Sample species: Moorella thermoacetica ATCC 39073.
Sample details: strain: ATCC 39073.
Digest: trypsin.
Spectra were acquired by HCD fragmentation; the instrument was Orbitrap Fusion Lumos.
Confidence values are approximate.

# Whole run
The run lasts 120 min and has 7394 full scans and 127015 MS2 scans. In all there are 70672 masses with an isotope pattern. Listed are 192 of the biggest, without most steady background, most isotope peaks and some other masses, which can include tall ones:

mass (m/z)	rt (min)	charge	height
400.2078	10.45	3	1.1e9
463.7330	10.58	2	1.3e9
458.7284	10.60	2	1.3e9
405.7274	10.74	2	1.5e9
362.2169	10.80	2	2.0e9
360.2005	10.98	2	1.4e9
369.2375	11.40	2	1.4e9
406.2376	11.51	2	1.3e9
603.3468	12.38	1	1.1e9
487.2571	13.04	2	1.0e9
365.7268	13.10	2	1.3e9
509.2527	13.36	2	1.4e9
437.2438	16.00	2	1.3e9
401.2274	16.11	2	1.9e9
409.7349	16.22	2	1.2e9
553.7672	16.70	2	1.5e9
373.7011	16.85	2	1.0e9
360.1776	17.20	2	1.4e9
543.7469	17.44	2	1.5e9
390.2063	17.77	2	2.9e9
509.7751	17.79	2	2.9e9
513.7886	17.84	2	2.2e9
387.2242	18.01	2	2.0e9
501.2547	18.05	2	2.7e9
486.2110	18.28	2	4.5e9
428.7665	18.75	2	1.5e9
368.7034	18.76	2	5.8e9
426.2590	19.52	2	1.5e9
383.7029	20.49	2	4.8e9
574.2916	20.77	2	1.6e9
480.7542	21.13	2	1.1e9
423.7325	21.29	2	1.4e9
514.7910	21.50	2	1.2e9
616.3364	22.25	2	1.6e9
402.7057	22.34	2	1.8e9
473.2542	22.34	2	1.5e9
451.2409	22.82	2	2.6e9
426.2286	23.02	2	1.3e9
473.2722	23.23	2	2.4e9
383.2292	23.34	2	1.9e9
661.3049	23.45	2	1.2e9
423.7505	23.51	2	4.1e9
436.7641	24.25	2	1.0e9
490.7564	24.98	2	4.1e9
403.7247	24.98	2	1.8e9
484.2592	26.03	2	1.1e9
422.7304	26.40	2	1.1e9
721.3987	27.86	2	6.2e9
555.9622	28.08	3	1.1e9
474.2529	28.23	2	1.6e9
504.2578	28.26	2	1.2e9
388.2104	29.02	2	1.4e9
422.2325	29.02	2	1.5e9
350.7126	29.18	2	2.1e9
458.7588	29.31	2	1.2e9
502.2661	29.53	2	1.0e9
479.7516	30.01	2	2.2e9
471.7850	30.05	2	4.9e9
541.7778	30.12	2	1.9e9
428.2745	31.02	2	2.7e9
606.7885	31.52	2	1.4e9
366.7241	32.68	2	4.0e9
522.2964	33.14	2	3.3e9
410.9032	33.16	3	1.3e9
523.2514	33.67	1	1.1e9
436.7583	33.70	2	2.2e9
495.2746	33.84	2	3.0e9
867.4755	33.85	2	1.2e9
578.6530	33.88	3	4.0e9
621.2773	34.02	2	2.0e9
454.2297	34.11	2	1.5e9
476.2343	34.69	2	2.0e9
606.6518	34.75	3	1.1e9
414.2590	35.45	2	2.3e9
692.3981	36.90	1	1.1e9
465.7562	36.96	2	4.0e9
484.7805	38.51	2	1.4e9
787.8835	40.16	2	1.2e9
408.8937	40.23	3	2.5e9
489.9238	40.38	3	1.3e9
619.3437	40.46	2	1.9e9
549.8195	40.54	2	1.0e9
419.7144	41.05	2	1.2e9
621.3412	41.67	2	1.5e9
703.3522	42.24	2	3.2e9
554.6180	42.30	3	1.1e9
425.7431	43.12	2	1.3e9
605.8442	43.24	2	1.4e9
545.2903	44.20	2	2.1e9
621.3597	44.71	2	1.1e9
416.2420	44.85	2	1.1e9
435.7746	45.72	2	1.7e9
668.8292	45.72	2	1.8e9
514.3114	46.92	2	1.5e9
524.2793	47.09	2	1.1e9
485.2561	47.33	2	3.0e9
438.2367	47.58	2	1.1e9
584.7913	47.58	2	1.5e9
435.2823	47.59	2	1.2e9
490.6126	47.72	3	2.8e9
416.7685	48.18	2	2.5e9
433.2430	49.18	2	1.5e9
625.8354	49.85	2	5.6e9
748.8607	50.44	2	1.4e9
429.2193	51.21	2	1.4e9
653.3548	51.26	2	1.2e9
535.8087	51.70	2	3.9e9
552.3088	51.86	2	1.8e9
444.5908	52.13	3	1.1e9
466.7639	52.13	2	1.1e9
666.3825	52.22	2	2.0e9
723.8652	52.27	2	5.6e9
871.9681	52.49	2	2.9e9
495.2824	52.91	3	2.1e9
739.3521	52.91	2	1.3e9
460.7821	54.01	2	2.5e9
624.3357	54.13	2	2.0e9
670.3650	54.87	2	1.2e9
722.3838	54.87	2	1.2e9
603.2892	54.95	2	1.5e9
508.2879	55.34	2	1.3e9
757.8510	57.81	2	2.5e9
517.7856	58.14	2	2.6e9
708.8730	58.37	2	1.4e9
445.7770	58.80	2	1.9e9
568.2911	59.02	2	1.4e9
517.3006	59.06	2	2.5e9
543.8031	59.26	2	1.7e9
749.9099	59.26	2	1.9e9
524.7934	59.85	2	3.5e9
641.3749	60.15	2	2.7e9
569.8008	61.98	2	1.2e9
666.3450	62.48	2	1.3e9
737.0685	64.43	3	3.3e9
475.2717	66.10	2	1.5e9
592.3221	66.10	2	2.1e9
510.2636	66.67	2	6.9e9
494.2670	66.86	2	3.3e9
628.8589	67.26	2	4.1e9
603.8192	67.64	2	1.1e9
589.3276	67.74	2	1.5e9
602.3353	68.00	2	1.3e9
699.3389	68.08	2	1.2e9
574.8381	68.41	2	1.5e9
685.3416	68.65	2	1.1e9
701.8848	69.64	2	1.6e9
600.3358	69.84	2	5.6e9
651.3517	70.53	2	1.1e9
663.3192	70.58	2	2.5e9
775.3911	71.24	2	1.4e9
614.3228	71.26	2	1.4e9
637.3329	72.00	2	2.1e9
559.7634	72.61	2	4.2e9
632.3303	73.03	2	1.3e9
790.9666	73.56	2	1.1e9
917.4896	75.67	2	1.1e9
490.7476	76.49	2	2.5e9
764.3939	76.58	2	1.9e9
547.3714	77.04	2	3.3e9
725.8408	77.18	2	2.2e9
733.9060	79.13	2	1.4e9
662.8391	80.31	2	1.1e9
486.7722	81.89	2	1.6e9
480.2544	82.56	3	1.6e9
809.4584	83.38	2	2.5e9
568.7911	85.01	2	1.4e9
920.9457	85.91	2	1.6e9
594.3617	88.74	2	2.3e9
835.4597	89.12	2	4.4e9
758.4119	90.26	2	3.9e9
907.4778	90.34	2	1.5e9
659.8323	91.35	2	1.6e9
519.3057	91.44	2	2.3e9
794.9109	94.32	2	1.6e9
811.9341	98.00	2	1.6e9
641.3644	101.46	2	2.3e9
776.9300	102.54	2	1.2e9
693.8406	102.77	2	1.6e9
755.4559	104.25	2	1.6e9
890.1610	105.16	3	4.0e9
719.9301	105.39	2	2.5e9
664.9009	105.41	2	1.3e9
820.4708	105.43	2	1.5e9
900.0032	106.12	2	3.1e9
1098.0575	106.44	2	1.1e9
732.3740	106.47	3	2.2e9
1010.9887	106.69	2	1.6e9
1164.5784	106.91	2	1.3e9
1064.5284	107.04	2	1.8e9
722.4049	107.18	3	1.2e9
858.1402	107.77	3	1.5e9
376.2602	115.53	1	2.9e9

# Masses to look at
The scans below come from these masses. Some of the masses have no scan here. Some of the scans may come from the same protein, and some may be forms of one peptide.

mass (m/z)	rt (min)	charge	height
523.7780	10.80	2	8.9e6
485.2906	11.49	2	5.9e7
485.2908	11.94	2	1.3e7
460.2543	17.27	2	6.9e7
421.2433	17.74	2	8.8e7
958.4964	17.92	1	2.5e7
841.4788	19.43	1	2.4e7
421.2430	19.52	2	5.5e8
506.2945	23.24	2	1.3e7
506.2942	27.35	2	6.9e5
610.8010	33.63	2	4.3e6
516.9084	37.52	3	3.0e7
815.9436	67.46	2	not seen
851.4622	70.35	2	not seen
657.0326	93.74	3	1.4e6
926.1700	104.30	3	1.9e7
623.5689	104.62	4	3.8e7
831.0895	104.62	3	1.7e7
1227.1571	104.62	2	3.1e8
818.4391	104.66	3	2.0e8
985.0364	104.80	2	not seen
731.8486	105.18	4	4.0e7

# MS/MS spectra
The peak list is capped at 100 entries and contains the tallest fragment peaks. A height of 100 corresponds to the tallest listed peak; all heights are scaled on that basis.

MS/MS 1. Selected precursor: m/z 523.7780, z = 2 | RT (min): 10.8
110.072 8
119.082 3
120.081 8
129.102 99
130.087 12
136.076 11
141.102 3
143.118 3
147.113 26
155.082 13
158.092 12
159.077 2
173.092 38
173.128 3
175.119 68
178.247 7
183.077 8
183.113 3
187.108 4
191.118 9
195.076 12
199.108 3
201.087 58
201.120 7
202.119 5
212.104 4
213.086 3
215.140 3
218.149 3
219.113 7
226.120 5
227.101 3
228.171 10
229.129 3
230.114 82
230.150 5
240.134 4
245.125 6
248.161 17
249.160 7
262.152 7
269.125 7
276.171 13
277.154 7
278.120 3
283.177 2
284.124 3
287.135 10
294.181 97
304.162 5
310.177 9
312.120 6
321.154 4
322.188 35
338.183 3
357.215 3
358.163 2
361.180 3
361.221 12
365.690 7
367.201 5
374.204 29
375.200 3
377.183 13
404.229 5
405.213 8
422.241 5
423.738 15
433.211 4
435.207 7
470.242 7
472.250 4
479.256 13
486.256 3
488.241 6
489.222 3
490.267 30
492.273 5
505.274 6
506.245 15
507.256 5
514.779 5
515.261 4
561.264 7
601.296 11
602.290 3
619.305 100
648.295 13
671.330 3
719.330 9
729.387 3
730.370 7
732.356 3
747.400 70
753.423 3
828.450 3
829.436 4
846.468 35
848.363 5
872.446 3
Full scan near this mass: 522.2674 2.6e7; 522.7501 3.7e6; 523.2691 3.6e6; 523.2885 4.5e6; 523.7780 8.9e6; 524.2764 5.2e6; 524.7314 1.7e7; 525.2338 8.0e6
ID: AEVKEEVSR (confident)
Peak annotations: 158.09 -> y1-17, 173.09 -> a2, 175.12 -> y1, 183.08 -> b2-18, 187.11 -> int(VS), 201.09 -> b2, 228.17 -> int(VK), 245.13 -> y2-17, 262.15 -> y2, 357.22 -> int(EVK), 358.16 -> int(EEV), 361.22 -> y3, 365.69 -> y6-17(2+), 374.20 -> y6(2+), 423.74 -> y7(2+), 472.25 -> y4-18, 479.26 -> y8-18(2+), 486.26 -> int(EVKE), 490.27 -> y4, 515.26 -> parent-17(2+), 601.30 -> y5-18, 619.31 -> y5, 729.39 -> y6-18, 730.37 -> y6-17, 747.40 -> y6, 829.44 -> y7-17, 846.47 -> y7

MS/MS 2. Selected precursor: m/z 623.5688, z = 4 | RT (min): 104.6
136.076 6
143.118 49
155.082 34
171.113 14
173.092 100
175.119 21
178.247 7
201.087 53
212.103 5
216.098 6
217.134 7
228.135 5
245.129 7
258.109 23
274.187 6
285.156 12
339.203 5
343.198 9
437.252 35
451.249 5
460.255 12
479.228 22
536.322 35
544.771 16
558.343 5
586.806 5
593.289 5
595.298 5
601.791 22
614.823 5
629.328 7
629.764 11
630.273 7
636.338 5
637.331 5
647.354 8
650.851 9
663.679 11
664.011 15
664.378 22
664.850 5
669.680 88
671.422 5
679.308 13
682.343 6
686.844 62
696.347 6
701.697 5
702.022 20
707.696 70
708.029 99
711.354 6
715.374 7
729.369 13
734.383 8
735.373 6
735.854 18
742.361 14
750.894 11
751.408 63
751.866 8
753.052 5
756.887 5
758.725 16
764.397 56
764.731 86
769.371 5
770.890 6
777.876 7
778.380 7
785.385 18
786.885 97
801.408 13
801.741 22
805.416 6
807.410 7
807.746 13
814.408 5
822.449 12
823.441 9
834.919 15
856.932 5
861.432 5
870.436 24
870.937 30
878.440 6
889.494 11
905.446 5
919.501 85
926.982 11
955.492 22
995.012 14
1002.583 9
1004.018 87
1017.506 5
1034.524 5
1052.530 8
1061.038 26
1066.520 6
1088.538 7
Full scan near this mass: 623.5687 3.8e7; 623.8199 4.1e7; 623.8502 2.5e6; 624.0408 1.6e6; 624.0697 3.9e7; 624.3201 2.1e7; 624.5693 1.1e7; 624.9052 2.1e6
ID: AEGINPGLAVVLVGEDPASQVYVR + a calcium ion in place of two protons (+37.947 Da) (site open) (fairly confident)
Peak annotations: 136.08 -> imm(Y), 143.12 -> int(GI-28), 155.08 -> int(PG), 171.11 -> int(GI), 173.09 -> a2, 175.12 -> y1, 201.09 -> b2, 212.10 -> int(NP), 216.10 -> int(SQ), 228.14 -> int(IN), 258.11 -> b3, 274.19 -> y2, 285.16 -> int(GIN), 339.20 -> int(PGLA), 437.25 -> y3, 451.25 -> y8-18(2+), 460.26 -> y8(2+), 536.32 -> y4, 647.35 -> y5-17, 664.38 -> y5, 679.31 -> y12(2+), 734.38 -> b8-18, 735.37 -> b8-17, 735.85 -> y13(2+), 751.41 -> y6, 785.39 -> y14(2+), 805.42 -> b9-18, 822.45 -> y7, 834.92 -> y15(2+), 861.43 -> y16-18(2+), 870.44 -> y16(2+), 870.94 -> y16(2+)+i, 919.50 -> y8, 926.98 -> y17(2+), 955.49 -> y18(2+), 995.01 -> y19-18(2+), 1004.02 -> y19(2+), 1017.51 -> y9-17, 1034.52 -> y9, 1052.53 -> y20-17(2+), 1061.04 -> y20(2+)

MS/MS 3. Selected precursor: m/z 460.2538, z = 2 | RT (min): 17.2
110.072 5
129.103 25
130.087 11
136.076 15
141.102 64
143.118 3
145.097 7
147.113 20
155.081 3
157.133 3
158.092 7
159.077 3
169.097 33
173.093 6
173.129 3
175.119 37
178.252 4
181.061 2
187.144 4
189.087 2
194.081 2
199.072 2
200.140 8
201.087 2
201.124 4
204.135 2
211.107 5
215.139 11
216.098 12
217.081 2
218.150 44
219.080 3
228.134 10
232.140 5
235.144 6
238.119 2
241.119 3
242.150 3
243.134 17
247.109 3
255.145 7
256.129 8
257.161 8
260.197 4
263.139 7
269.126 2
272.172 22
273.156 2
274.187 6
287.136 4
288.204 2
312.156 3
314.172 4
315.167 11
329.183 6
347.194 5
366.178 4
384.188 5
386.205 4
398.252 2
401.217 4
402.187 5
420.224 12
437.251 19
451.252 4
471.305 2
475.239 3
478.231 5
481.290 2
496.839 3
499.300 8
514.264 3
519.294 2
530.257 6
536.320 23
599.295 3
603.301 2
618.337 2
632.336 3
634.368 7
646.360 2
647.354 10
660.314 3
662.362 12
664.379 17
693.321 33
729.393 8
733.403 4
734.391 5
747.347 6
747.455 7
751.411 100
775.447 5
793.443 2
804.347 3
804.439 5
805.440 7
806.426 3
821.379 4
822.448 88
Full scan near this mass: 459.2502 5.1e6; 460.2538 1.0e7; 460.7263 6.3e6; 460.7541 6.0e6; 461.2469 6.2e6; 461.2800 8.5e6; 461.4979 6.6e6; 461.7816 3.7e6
Relative to scan 2, the neutral mass is about 1571.75 Da lighter. Recurring here: that scan's y1, y2, y3, y4, y5, y6 and y7.
ID: PASQVYVR (confident)
Peak annotations: 136.08 -> imm(Y), 141.10 -> a2, 158.09 -> y1-17, 159.08 -> int(AS), 169.10 -> b2, 175.12 -> y1, 216.10 -> int(SQ), 228.13 -> a3, 235.14 -> int(VY-28), 238.12 -> b3-18, 256.13 -> b3, 257.16 -> y2-17, 263.14 -> int(VY), 269.13 -> int(ASQ-18), 274.19 -> y2, 287.14 -> int(ASQ), 315.17 -> int(SQV), 366.18 -> b4-18, 384.19 -> b4, 386.21 -> int(ASQV), 420.22 -> y3-17, 437.25 -> y3, 451.25 -> parent-18(2+), 478.23 -> int(SQVY), 519.29 -> y4-17, 536.32 -> y4, 647.35 -> y5-17, 664.38 -> y5, 733.40 -> y6-18, 734.39 -> y6-17, 751.41 -> y6, 804.44 -> y7-18, 822.45 -> y7

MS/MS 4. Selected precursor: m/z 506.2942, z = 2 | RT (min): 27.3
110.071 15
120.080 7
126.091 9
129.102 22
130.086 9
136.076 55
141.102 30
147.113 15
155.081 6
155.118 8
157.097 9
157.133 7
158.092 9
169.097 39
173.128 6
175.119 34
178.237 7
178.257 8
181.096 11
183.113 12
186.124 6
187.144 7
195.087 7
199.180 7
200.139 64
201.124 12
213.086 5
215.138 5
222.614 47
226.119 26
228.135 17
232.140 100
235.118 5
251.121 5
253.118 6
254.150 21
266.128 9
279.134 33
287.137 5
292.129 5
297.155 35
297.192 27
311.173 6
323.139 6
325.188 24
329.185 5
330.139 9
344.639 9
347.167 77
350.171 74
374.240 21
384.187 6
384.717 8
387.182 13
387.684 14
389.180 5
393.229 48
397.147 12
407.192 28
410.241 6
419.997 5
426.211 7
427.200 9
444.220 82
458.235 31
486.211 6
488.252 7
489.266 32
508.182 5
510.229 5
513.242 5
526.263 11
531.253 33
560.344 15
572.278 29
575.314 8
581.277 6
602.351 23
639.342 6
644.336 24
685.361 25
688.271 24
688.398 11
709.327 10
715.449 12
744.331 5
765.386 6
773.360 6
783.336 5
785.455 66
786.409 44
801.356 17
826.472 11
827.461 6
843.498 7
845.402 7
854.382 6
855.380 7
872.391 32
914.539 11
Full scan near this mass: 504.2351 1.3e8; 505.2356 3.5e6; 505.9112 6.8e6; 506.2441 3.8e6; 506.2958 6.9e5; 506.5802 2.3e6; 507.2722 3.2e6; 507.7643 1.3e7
ID: PAQILDGK[Acetyl]K (tentative)
Peak annotations: 126.09 -> imm(K(ac)-17), 129.10 -> y1-18, 130.09 -> y1-17, 141.10 -> a2, 147.11 -> y1, 169.10 -> b2, 297.16 -> b3, 374.24 -> y3, 410.24 -> b4, 489.27 -> y4, 602.35 -> y5, 826.47 -> y7-17, 843.50 -> y7, 914.54 -> y8

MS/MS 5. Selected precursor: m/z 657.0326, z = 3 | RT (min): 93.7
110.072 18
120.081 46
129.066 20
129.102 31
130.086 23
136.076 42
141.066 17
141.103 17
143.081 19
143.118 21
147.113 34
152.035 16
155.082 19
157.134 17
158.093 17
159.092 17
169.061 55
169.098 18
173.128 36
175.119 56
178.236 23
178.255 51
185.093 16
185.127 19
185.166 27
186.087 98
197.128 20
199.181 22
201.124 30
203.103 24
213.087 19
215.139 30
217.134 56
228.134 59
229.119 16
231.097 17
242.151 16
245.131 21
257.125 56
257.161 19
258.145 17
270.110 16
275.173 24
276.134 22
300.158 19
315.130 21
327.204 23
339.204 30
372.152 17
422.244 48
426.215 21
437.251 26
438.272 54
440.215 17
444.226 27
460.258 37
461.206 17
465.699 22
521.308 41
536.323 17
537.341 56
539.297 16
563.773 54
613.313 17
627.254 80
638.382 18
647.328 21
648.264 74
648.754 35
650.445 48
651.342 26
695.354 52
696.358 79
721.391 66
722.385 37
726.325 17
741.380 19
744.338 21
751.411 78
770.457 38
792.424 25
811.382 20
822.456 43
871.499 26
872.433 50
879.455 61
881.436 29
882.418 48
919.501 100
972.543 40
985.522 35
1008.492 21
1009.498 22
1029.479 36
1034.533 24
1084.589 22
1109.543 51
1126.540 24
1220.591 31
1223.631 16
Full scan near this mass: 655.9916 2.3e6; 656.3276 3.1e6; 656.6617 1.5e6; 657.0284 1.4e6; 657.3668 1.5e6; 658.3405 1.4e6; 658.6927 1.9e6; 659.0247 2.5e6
Compared with scan 3, the neutral mass is about 1049.58 Da heavier. Shared peaks include scan 3's y1, y3, y4, y6 and y7.
ID: PGLAVVLVGEDPASQVYVR (confident)
Peak annotations: 136.08 -> imm(Y), 155.08 -> b2, 158.09 -> y1-17, 175.12 -> y1, 242.15 -> int(GLA), 257.16 -> y2-17, 339.20 -> b4, 437.25 -> y3, 438.27 -> b5, 460.26 -> y8(2+), 536.32 -> y4, 537.34 -> b6, 751.41 -> y6, 822.46 -> y7, 919.50 -> y8, 1034.53 -> y9, 1220.59 -> y11

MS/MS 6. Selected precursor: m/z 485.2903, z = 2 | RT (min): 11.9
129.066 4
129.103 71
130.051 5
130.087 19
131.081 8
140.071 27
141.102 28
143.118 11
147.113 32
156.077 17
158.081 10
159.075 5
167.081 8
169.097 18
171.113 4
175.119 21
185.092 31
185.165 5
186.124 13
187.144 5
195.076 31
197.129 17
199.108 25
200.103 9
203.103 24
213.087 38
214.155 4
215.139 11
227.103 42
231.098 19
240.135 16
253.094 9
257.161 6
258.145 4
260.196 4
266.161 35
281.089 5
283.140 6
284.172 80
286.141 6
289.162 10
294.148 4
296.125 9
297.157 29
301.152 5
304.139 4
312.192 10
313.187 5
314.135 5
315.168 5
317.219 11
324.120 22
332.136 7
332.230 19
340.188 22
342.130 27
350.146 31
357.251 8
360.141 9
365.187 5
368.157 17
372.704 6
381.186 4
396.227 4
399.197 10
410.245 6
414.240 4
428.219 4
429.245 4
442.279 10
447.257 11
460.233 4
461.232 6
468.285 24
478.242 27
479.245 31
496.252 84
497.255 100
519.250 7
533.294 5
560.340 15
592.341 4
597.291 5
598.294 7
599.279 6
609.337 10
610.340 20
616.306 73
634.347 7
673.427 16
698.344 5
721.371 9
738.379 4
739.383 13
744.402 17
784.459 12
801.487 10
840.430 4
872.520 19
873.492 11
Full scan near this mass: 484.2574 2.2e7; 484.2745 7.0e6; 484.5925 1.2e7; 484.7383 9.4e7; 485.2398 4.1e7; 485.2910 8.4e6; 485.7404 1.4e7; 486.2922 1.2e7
ID: PAQILDGKK (fairly confident)
Peak annotations: 129.10 -> y1-18, 130.09 -> y1-17, 141.10 -> a2, 147.11 -> y1, 169.10 -> b2, 297.16 -> b3, 332.23 -> y3, 410.25 -> b4, 429.25 -> y4-18, 447.26 -> y4, 560.34 -> y5, 673.43 -> y6, 784.46 -> y7-17, 801.49 -> y7, 872.52 -> y8
Probably mixed in: ETEIPDHK, charge 2, m/z 484.74; its peaks: 231.10 -> b2, 284.17 -> y2, 360.14 -> b3, 399.20 -> y3, 496.25 -> y4, 609.34 -> y5, 738.38 -> y6

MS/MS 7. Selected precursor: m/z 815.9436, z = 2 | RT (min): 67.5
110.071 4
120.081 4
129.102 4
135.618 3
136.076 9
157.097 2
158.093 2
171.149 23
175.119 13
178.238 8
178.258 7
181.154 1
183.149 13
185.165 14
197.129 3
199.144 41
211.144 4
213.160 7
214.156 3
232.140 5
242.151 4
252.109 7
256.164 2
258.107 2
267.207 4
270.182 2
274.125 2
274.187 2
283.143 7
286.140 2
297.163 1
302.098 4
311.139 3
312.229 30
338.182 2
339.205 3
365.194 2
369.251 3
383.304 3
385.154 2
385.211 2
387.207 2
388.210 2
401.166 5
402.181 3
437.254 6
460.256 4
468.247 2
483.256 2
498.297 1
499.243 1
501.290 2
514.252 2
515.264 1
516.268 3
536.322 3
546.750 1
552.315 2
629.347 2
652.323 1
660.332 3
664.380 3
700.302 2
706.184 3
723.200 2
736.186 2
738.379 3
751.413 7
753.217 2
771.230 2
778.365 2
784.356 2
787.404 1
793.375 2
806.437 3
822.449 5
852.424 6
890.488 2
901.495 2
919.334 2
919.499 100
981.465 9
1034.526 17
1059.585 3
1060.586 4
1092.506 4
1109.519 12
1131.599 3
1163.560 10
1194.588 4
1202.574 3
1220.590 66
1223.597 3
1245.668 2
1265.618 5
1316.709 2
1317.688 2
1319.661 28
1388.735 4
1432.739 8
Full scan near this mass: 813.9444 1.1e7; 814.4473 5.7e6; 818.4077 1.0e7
Compared with scan 5, this peptide measures about 338.20 Da lighter. The peaks in common include scan 5's y3, y4, y6, y7, y8, y8(2+), y9 and y11. Shifted by that mass: scan 5's b6 to 199.14 (b2 here).
ID: VVLVGEDPASQVYVR (confident)
Peak annotations: 129.10 -> int(VG-28), 136.08 -> imm(Y), 157.10 -> int(VG), 158.09 -> y1-17, 171.15 -> a2, 175.12 -> y1, 185.17 -> int(VL-28), 199.14 -> b2, 213.16 -> int(VL), 270.18 -> int(LVG), 274.19 -> y2, 286.14 -> int(VGE), 302.10 -> int(GED), 312.23 -> b3, 369.25 -> int(VLVG), 401.17 -> int(VGED), 437.25 -> y3, 460.26 -> y8(2+), 483.26 -> int(PASQV), 536.32 -> y4, 660.33 -> y12(2+), 664.38 -> y5, 751.41 -> y6, 822.45 -> y7, 901.50 -> y8-18, 919.50 -> y8, 1034.53 -> y9, 1163.56 -> y10, 1202.57 -> y11-18, 1220.59 -> y11, 1319.66 -> y12, 1432.74 -> y13

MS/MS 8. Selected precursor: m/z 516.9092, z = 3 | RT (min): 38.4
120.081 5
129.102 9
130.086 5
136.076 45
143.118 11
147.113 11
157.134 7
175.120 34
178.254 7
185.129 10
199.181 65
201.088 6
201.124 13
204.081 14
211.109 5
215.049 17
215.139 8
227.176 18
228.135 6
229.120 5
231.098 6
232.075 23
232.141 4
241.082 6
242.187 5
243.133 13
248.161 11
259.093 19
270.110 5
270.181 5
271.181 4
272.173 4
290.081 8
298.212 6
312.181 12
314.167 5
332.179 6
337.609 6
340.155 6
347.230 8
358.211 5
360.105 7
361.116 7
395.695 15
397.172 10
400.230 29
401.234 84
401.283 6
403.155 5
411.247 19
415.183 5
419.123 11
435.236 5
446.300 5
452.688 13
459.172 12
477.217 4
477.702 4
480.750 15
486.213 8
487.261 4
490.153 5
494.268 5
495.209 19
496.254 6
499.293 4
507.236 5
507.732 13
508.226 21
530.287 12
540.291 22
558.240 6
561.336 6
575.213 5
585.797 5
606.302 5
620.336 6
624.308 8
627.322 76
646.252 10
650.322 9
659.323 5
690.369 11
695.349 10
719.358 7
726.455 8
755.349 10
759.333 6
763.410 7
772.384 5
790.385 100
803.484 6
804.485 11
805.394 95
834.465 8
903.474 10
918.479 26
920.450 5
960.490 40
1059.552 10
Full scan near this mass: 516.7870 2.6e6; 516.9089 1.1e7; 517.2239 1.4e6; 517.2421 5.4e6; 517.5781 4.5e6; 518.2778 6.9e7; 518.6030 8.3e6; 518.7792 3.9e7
ID: AC[Carbamidomethyl]EEVGIYSEVHR (confident)
Peak annotations: 136.08 -> imm(Y), 175.12 -> y1, 204.08 -> a2, 232.08 -> b2, 270.18 -> int(VGI), 312.18 -> y2, 314.17 -> y5(2+), 361.12 -> b3, 395.70 -> y6(2+), 411.25 -> y3, 415.18 -> int(EEVG), 419.12 -> int(C[Carbamidomethyl]EE), 480.75 -> y8(2+), 490.15 -> b4, 530.29 -> y9(2+), 540.29 -> y4, 585.80 -> y10-18(2+), 627.32 -> y5, 646.25 -> b6, 650.32 -> y11-18(2+), 659.32 -> y11(2+), 759.33 -> b7, 772.38 -> y6-18, 790.39 -> y6, 903.47 -> y7, 960.49 -> y8, 1059.55 -> y9

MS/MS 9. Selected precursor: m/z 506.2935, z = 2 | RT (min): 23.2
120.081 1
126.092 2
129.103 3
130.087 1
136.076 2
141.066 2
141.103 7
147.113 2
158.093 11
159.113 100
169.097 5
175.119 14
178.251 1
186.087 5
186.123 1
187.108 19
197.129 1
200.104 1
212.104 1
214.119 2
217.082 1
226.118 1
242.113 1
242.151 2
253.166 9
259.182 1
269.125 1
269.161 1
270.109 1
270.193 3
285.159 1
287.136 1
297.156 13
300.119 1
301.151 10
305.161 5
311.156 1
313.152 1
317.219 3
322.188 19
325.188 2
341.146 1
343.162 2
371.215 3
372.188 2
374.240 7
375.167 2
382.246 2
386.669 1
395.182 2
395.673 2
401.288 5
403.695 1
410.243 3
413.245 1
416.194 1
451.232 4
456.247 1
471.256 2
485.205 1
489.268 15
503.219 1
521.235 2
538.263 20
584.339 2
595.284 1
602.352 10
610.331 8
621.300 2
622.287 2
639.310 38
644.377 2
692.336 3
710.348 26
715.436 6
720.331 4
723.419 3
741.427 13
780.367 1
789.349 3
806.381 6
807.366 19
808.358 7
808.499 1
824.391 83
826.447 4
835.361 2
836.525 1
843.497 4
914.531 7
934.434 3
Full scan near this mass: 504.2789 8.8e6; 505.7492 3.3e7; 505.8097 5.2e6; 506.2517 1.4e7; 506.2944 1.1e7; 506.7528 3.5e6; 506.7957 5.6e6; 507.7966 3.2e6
ID: PAQILDGK[Acetyl]K (tentative)
Peak annotations: 126.09 -> imm(K(ac)-17), 129.10 -> y1-18, 130.09 -> y1-17, 141.10 -> a2, 147.11 -> y1, 169.10 -> b2, 269.16 -> a3, 297.16 -> b3, 317.22 -> y2, 374.24 -> y3, 382.25 -> a4, 410.24 -> b4, 413.25 -> y7-18(2+), 471.26 -> y4-18, 489.27 -> y4, 584.34 -> y5-18, 602.35 -> y5, 715.44 -> y6, 843.50 -> y7, 914.53 -> y8

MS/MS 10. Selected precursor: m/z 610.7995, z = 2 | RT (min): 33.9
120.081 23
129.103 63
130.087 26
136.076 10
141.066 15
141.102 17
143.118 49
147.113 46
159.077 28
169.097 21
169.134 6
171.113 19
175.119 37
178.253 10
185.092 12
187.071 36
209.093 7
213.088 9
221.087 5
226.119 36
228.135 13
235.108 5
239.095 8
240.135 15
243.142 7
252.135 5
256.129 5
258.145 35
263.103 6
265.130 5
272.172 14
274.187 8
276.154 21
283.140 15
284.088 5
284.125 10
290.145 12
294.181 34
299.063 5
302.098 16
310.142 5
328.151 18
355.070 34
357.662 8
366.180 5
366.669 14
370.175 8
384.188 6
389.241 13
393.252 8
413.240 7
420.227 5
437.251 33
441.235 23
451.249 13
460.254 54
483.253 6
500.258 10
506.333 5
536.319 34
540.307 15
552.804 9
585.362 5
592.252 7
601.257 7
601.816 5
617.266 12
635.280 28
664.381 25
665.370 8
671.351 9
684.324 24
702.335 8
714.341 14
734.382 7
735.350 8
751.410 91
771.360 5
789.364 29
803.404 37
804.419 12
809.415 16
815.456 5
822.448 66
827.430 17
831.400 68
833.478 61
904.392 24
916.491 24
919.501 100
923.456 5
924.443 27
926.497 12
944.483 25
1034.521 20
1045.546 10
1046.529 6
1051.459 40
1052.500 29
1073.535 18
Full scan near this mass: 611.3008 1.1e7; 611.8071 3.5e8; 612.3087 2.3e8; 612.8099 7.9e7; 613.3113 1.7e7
Relative to scan 3, the neutral mass is about 301.09 Da heavier. Shared peaks include that scan's y1, y2, y3, y4, y5, y6 and y7.
ID: GEDPASQVYVR (confident)
Peak annotations: 136.08 -> imm(Y), 159.08 -> a2, 175.12 -> y1, 187.07 -> b2, 256.13 -> int(PAS), 274.19 -> y2, 284.09 -> b3-18, 284.13 -> int(DPA), 302.10 -> b3, 384.19 -> int(PASQ), 420.23 -> y3-17, 437.25 -> y3, 451.25 -> y8-18(2+), 460.25 -> y8(2+), 483.25 -> int(PASQV), 536.32 -> y4, 664.38 -> y5, 734.38 -> y6-17, 751.41 -> y6, 822.45 -> y7, 919.50 -> y8, 1034.52 -> y9

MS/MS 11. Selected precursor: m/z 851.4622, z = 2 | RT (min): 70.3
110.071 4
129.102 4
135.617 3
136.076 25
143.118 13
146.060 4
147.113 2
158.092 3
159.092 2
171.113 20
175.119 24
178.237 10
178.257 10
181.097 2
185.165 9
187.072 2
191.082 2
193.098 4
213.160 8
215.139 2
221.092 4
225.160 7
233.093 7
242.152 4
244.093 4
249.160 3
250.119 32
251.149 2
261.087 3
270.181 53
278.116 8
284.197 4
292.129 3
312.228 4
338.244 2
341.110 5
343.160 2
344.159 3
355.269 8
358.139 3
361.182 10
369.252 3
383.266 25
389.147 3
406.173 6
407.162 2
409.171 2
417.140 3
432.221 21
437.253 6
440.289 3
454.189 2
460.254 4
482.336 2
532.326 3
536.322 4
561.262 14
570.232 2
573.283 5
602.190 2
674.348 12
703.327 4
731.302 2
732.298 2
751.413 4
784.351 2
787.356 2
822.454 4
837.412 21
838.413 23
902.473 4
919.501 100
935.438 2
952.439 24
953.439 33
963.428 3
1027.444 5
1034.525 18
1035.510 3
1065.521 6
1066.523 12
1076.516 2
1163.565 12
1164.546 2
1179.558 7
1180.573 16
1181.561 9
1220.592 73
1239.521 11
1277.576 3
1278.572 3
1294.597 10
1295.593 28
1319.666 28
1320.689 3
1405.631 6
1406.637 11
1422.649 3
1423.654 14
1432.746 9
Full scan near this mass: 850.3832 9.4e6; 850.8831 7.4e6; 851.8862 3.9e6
Compared with scan 7, this peptide measures about 71.04 Da heavier. Shared peaks include scan 7's y7, y8, y8(2+), y9, y10, y11, y12 and y13. Shifted by that mass: scan 7's b2 to 270.18 (b3 here), b3 to 383.27 (b4 here).
ID: AVVLVGEDPASQVYVR (confident)
Peak annotations: 136.08 -> imm(Y), 143.12 -> a2, 158.09 -> y1-17, 171.11 -> b2, 175.12 -> y1, 185.17 -> int(VL-28), 187.07 -> int(GE), 213.16 -> int(VL), 270.18 -> b3, 312.23 -> int(VVL), 355.27 -> a4, 369.25 -> int(VLVG), 383.27 -> b4, 437.25 -> y3, 460.25 -> y8(2+), 482.34 -> b5, 536.32 -> y4, 573.28 -> y10-18(2+), 751.41 -> y6, 822.45 -> y7, 902.47 -> y8-17, 919.50 -> y8, 1034.53 -> y9, 1163.57 -> y10, 1220.59 -> y11, 1319.67 -> y12, 1432.75 -> y13

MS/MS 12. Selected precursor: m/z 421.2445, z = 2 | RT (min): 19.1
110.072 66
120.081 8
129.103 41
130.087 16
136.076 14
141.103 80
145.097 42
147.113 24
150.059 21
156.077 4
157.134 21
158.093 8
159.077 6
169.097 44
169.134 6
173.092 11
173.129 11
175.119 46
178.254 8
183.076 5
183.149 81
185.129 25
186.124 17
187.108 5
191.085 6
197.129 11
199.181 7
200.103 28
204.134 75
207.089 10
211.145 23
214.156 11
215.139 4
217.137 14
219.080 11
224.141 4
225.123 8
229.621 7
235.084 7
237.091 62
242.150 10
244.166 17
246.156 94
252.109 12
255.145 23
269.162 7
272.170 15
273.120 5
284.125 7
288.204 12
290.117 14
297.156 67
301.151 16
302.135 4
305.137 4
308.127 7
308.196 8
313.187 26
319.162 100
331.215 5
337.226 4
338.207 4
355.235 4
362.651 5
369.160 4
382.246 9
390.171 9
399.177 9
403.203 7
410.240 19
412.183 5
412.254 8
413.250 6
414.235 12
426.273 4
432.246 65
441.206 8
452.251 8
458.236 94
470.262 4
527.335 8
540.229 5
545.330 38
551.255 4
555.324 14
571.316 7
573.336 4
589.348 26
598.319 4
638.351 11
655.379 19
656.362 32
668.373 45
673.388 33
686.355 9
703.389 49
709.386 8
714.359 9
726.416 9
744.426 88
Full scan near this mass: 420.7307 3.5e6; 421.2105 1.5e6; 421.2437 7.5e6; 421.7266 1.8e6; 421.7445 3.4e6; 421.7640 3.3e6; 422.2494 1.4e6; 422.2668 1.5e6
Against scan 6, the neutral mass is about 128.09 Da lighter. Shared peaks include scan 6's b2, b3, b4 and y1. Moved by the same mass: scan 6's y3 to 204.13 (y2 here), y4 to 319.16 (y3 here), y5 to 432.25 (y4 here), y6 to 545.33 (y5 here), y7 to 673.39 (y6 here).
ID: PAQILDGK (confident)
Peak annotations: 129.10 -> y1-18, 130.09 -> y1-17, 141.10 -> a2, 147.11 -> y1, 169.10 -> b2, 186.12 -> y2-18, 187.11 -> y2-17, 204.13 -> y2, 269.16 -> a3, 297.16 -> b3, 301.15 -> y3-18, 302.14 -> y3-17, 313.19 -> int(AQI), 319.16 -> y3, 355.24 -> int(QIL), 382.25 -> a4, 410.24 -> b4, 414.24 -> y4-18, 426.27 -> int(AQIL), 432.25 -> y4, 470.26 -> int(QILD), 545.33 -> y5, 638.35 -> b6, 655.38 -> y6-18, 656.36 -> y6-17, 673.39 -> y6, 726.42 -> y7-18, 744.43 -> y7

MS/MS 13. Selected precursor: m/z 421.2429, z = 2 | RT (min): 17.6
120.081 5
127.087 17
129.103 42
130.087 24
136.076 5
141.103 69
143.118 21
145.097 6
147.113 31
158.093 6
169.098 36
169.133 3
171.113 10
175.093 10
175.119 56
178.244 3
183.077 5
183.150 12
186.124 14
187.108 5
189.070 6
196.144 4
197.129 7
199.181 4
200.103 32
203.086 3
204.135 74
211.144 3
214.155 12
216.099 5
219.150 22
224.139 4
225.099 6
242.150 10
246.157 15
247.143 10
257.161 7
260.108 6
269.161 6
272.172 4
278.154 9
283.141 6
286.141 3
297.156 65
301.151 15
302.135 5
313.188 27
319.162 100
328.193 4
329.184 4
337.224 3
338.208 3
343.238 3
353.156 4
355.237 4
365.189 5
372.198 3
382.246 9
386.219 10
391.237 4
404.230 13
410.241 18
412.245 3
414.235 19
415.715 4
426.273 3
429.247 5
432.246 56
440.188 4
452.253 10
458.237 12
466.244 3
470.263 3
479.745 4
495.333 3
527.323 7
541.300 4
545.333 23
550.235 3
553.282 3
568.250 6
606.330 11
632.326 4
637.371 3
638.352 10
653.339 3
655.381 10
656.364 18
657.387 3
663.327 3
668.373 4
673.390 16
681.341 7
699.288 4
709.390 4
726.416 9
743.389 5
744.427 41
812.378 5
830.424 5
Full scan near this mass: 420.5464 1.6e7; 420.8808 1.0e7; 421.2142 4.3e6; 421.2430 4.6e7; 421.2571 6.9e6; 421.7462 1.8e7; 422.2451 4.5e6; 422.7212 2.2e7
The same precursor as scan 12. Recurring here: scan 12's b6, y1, y2, y3, y4, y5, y6 and y7.
ID: PAQILDGK (confident)
Peak annotations: 129.10 -> y1-18, 130.09 -> y1-17, 141.10 -> a2, 147.11 -> y1, 169.10 -> b2, 186.12 -> y2-18, 187.11 -> y2-17, 200.10 -> int(AQ), 204.14 -> y2, 214.16 -> int(QI-28), 242.15 -> int(QI), 269.16 -> a3, 286.14 -> int(LDG), 297.16 -> b3, 301.15 -> y3-18, 302.14 -> y3-17, 313.19 -> int(AQI), 319.16 -> y3, 328.19 -> y6-18(2+), 355.24 -> int(QIL), 382.25 -> a4, 410.24 -> b4, 414.24 -> y4-18, 426.27 -> int(AQIL), 432.25 -> y4, 470.26 -> int(QILD), 527.32 -> y5-18, 545.33 -> y5, 638.35 -> b6, 655.38 -> y6-18, 656.36 -> y6-17, 673.39 -> y6, 726.42 -> y7-18, 744.43 -> y7

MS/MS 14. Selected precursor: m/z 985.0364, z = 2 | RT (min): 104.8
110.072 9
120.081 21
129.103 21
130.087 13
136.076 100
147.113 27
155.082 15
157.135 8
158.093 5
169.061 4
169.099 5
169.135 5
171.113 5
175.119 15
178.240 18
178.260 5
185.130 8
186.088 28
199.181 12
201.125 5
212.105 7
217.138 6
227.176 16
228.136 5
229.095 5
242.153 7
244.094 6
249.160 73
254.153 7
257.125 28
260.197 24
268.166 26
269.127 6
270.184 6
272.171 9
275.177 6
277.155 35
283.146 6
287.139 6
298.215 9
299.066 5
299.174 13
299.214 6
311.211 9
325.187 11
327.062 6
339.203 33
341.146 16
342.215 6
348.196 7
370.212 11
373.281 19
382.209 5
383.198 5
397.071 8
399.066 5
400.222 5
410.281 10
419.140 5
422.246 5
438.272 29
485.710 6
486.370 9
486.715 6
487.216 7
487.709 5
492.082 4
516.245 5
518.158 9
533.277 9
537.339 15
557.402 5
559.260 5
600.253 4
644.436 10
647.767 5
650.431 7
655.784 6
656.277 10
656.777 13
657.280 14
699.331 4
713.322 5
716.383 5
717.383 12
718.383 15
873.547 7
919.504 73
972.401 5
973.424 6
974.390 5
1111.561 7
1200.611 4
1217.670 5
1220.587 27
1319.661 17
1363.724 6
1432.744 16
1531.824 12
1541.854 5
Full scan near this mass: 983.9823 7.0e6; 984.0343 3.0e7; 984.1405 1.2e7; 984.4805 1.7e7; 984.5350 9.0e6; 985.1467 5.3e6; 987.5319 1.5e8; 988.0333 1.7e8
Same neutral mass as scan 5, in a different charge state, but 11 min later. The peaks in common include scan 5's b2, b4, b5, b6, y1, y8 and y11.
ID: PGLAVVLVGEDPASQVYVR (fairly confident)
Peak annotations: 136.08 -> imm(Y), 155.08 -> b2, 158.09 -> y1-17, 175.12 -> y1, 242.15 -> int(GLA), 268.17 -> b3, 270.18 -> int(AVV), 311.21 -> a4, 339.20 -> b4, 438.27 -> b5, 537.34 -> b6, 650.43 -> b7, 919.50 -> y8, 1220.59 -> y11, 1319.66 -> y12, 1432.74 -> y13, 1531.82 -> y14

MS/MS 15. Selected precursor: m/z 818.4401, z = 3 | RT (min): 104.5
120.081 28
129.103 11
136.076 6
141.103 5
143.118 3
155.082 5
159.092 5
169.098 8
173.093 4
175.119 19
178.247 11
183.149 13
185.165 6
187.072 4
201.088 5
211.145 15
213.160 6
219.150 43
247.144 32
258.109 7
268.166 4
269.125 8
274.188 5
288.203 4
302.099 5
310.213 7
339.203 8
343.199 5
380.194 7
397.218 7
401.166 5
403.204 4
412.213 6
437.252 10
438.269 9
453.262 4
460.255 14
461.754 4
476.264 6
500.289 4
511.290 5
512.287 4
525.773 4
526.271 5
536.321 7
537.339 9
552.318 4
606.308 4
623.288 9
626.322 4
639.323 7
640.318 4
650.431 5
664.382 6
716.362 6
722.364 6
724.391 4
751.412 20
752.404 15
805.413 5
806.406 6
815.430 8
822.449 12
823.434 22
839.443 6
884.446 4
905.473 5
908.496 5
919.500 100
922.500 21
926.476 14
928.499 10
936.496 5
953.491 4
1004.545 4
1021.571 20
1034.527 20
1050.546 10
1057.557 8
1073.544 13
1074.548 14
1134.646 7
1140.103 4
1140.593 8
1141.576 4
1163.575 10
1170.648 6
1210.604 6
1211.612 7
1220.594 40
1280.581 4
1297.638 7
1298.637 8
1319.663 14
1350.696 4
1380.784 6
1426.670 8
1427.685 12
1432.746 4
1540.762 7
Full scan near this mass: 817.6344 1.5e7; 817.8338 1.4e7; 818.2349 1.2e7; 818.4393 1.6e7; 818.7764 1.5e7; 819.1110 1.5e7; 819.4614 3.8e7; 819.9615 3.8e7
Relative to scan 2, the neutral mass is about 37.95 Da lighter. Shared peaks include that scan's y3, y4, y5, y6, y7, y8, y8(2+) and y9.
ID: AEGINPGLAVVLVGEDPASQVYVR (confident)
Peak annotations: 136.08 -> imm(Y), 141.10 -> int(PA-28), 155.08 -> int(PG), 169.10 -> int(PA), 173.09 -> a2, 175.12 -> y1, 185.17 -> int(VL-28), 187.07 -> int(EG), 201.09 -> b2, 213.16 -> int(VL), 258.11 -> b3, 268.17 -> int(PGL), 269.13 -> int(NPG), 274.19 -> y2, 302.10 -> int(GED), 339.20 -> int(PGLA), 401.17 -> int(VGED), 437.25 -> y3, 438.27 -> int(PGLAV), 460.26 -> y8(2+), 536.32 -> y4, 537.34 -> int(PGLAVV), 664.38 -> y5, 751.41 -> y6, 806.41 -> b9-17, 822.45 -> y7, 823.43 -> b9, 905.47 -> b10-17, 919.50 -> y8, 922.50 -> b10, 1004.55 -> b11-17, 1021.57 -> b11, 1034.53 -> y9, 1134.65 -> b12, 1163.58 -> y10, 1220.59 -> y11, 1319.66 -> y12, 1432.75 -> y13

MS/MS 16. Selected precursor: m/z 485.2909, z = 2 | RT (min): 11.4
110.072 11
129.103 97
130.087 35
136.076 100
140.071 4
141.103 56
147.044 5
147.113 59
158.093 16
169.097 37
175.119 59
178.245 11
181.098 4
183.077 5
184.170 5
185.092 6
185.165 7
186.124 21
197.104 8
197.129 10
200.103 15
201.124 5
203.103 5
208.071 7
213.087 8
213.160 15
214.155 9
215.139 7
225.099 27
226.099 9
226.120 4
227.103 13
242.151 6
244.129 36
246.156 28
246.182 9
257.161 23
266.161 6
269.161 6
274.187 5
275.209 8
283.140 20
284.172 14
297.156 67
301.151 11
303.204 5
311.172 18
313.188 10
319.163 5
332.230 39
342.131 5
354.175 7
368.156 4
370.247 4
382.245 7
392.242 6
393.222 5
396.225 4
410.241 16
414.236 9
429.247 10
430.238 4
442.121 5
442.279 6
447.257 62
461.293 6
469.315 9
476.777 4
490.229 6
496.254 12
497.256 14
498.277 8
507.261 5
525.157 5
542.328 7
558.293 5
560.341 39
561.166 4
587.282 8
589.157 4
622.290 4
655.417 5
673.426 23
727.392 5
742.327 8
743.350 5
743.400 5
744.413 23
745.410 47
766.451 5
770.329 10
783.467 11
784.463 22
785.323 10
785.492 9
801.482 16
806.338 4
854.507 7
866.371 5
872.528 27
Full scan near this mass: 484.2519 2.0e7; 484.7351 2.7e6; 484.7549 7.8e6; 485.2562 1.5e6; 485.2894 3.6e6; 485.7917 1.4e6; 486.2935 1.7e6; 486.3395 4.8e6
The same precursor as scan 6. Shared peaks include scan 6's b4, y1, y3, y4, y5, y6, y7 and y8.
ID: PAQILDGKK (confident)
Peak annotations: 129.10 -> y1-18, 130.09 -> y1-17, 141.10 -> a2, 147.11 -> y1, 169.10 -> b2, 269.16 -> a3, 275.21 -> y2, 297.16 -> b3, 301.15 -> int(DGK), 313.19 -> int(AQI), 332.23 -> y3, 382.25 -> a4, 392.24 -> y7-18(2+), 410.24 -> b4, 414.24 -> int(LDGK), 429.25 -> y4-18, 447.26 -> y4, 476.78 -> parent-17(2+), 542.33 -> y5-18, 560.34 -> y5, 655.42 -> y6-18, 673.43 -> y6, 783.47 -> y7-18, 784.46 -> y7-17, 801.48 -> y7, 854.51 -> y8-18, 872.53 -> y8

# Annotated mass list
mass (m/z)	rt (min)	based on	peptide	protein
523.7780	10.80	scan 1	AEVKEEVSR	folD
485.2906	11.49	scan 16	PAQILDGKK	folD
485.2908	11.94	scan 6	PAQILDGKK	folD
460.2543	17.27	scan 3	PASQVYVR	folD
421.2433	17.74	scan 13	PAQILDGK	folD
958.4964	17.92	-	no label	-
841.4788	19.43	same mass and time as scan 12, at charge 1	PAQILDGK	folD
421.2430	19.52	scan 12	PAQILDGK	folD
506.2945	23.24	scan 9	PAQILDGK[Acetyl]K (only a guess)	folD, if the peptide is right
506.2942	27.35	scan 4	PAQILDGK[Acetyl]K (only a guess)	folD, if the peptide is right
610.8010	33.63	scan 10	GEDPASQVYVR	folD
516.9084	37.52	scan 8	AC[Carbamidomethyl]EEVGIYSEVHR	folD
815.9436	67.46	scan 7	VVLVGEDPASQVYVR	folD
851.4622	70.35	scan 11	AVVLVGEDPASQVYVR	folD
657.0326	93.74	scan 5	PGLAVVLVGEDPASQVYVR	folD
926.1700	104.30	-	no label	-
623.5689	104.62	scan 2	AEGINPGLAVVLVGEDPASQVYVR, carrying a calcium ion in place of two protons (+37.947 Da) at an undetermined site	folD
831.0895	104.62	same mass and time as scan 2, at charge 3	AEGINPGLAVVLVGEDPASQVYVR with a calcium ion in place of two protons (+37.947 Da); the site is not settled	folD
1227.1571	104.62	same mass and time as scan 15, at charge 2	AEGINPGLAVVLVGEDPASQVYVR	folD
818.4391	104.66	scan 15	AEGINPGLAVVLVGEDPASQVYVR	folD
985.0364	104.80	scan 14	PGLAVVLVGEDPASQVYVR	folD
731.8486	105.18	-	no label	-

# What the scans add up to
- Scans 1, 2, 3, 5, 6, 7, 8, 10, 11, 12, 13, 14, 15 and 16: 10 peptides of Bifunctional protein FolD (folD, Q2RIB4). These scans cover residues 2-10, 17-25, 28-51 and 56-68 of its 280 residues. Scans 4 and 9 may belong here too.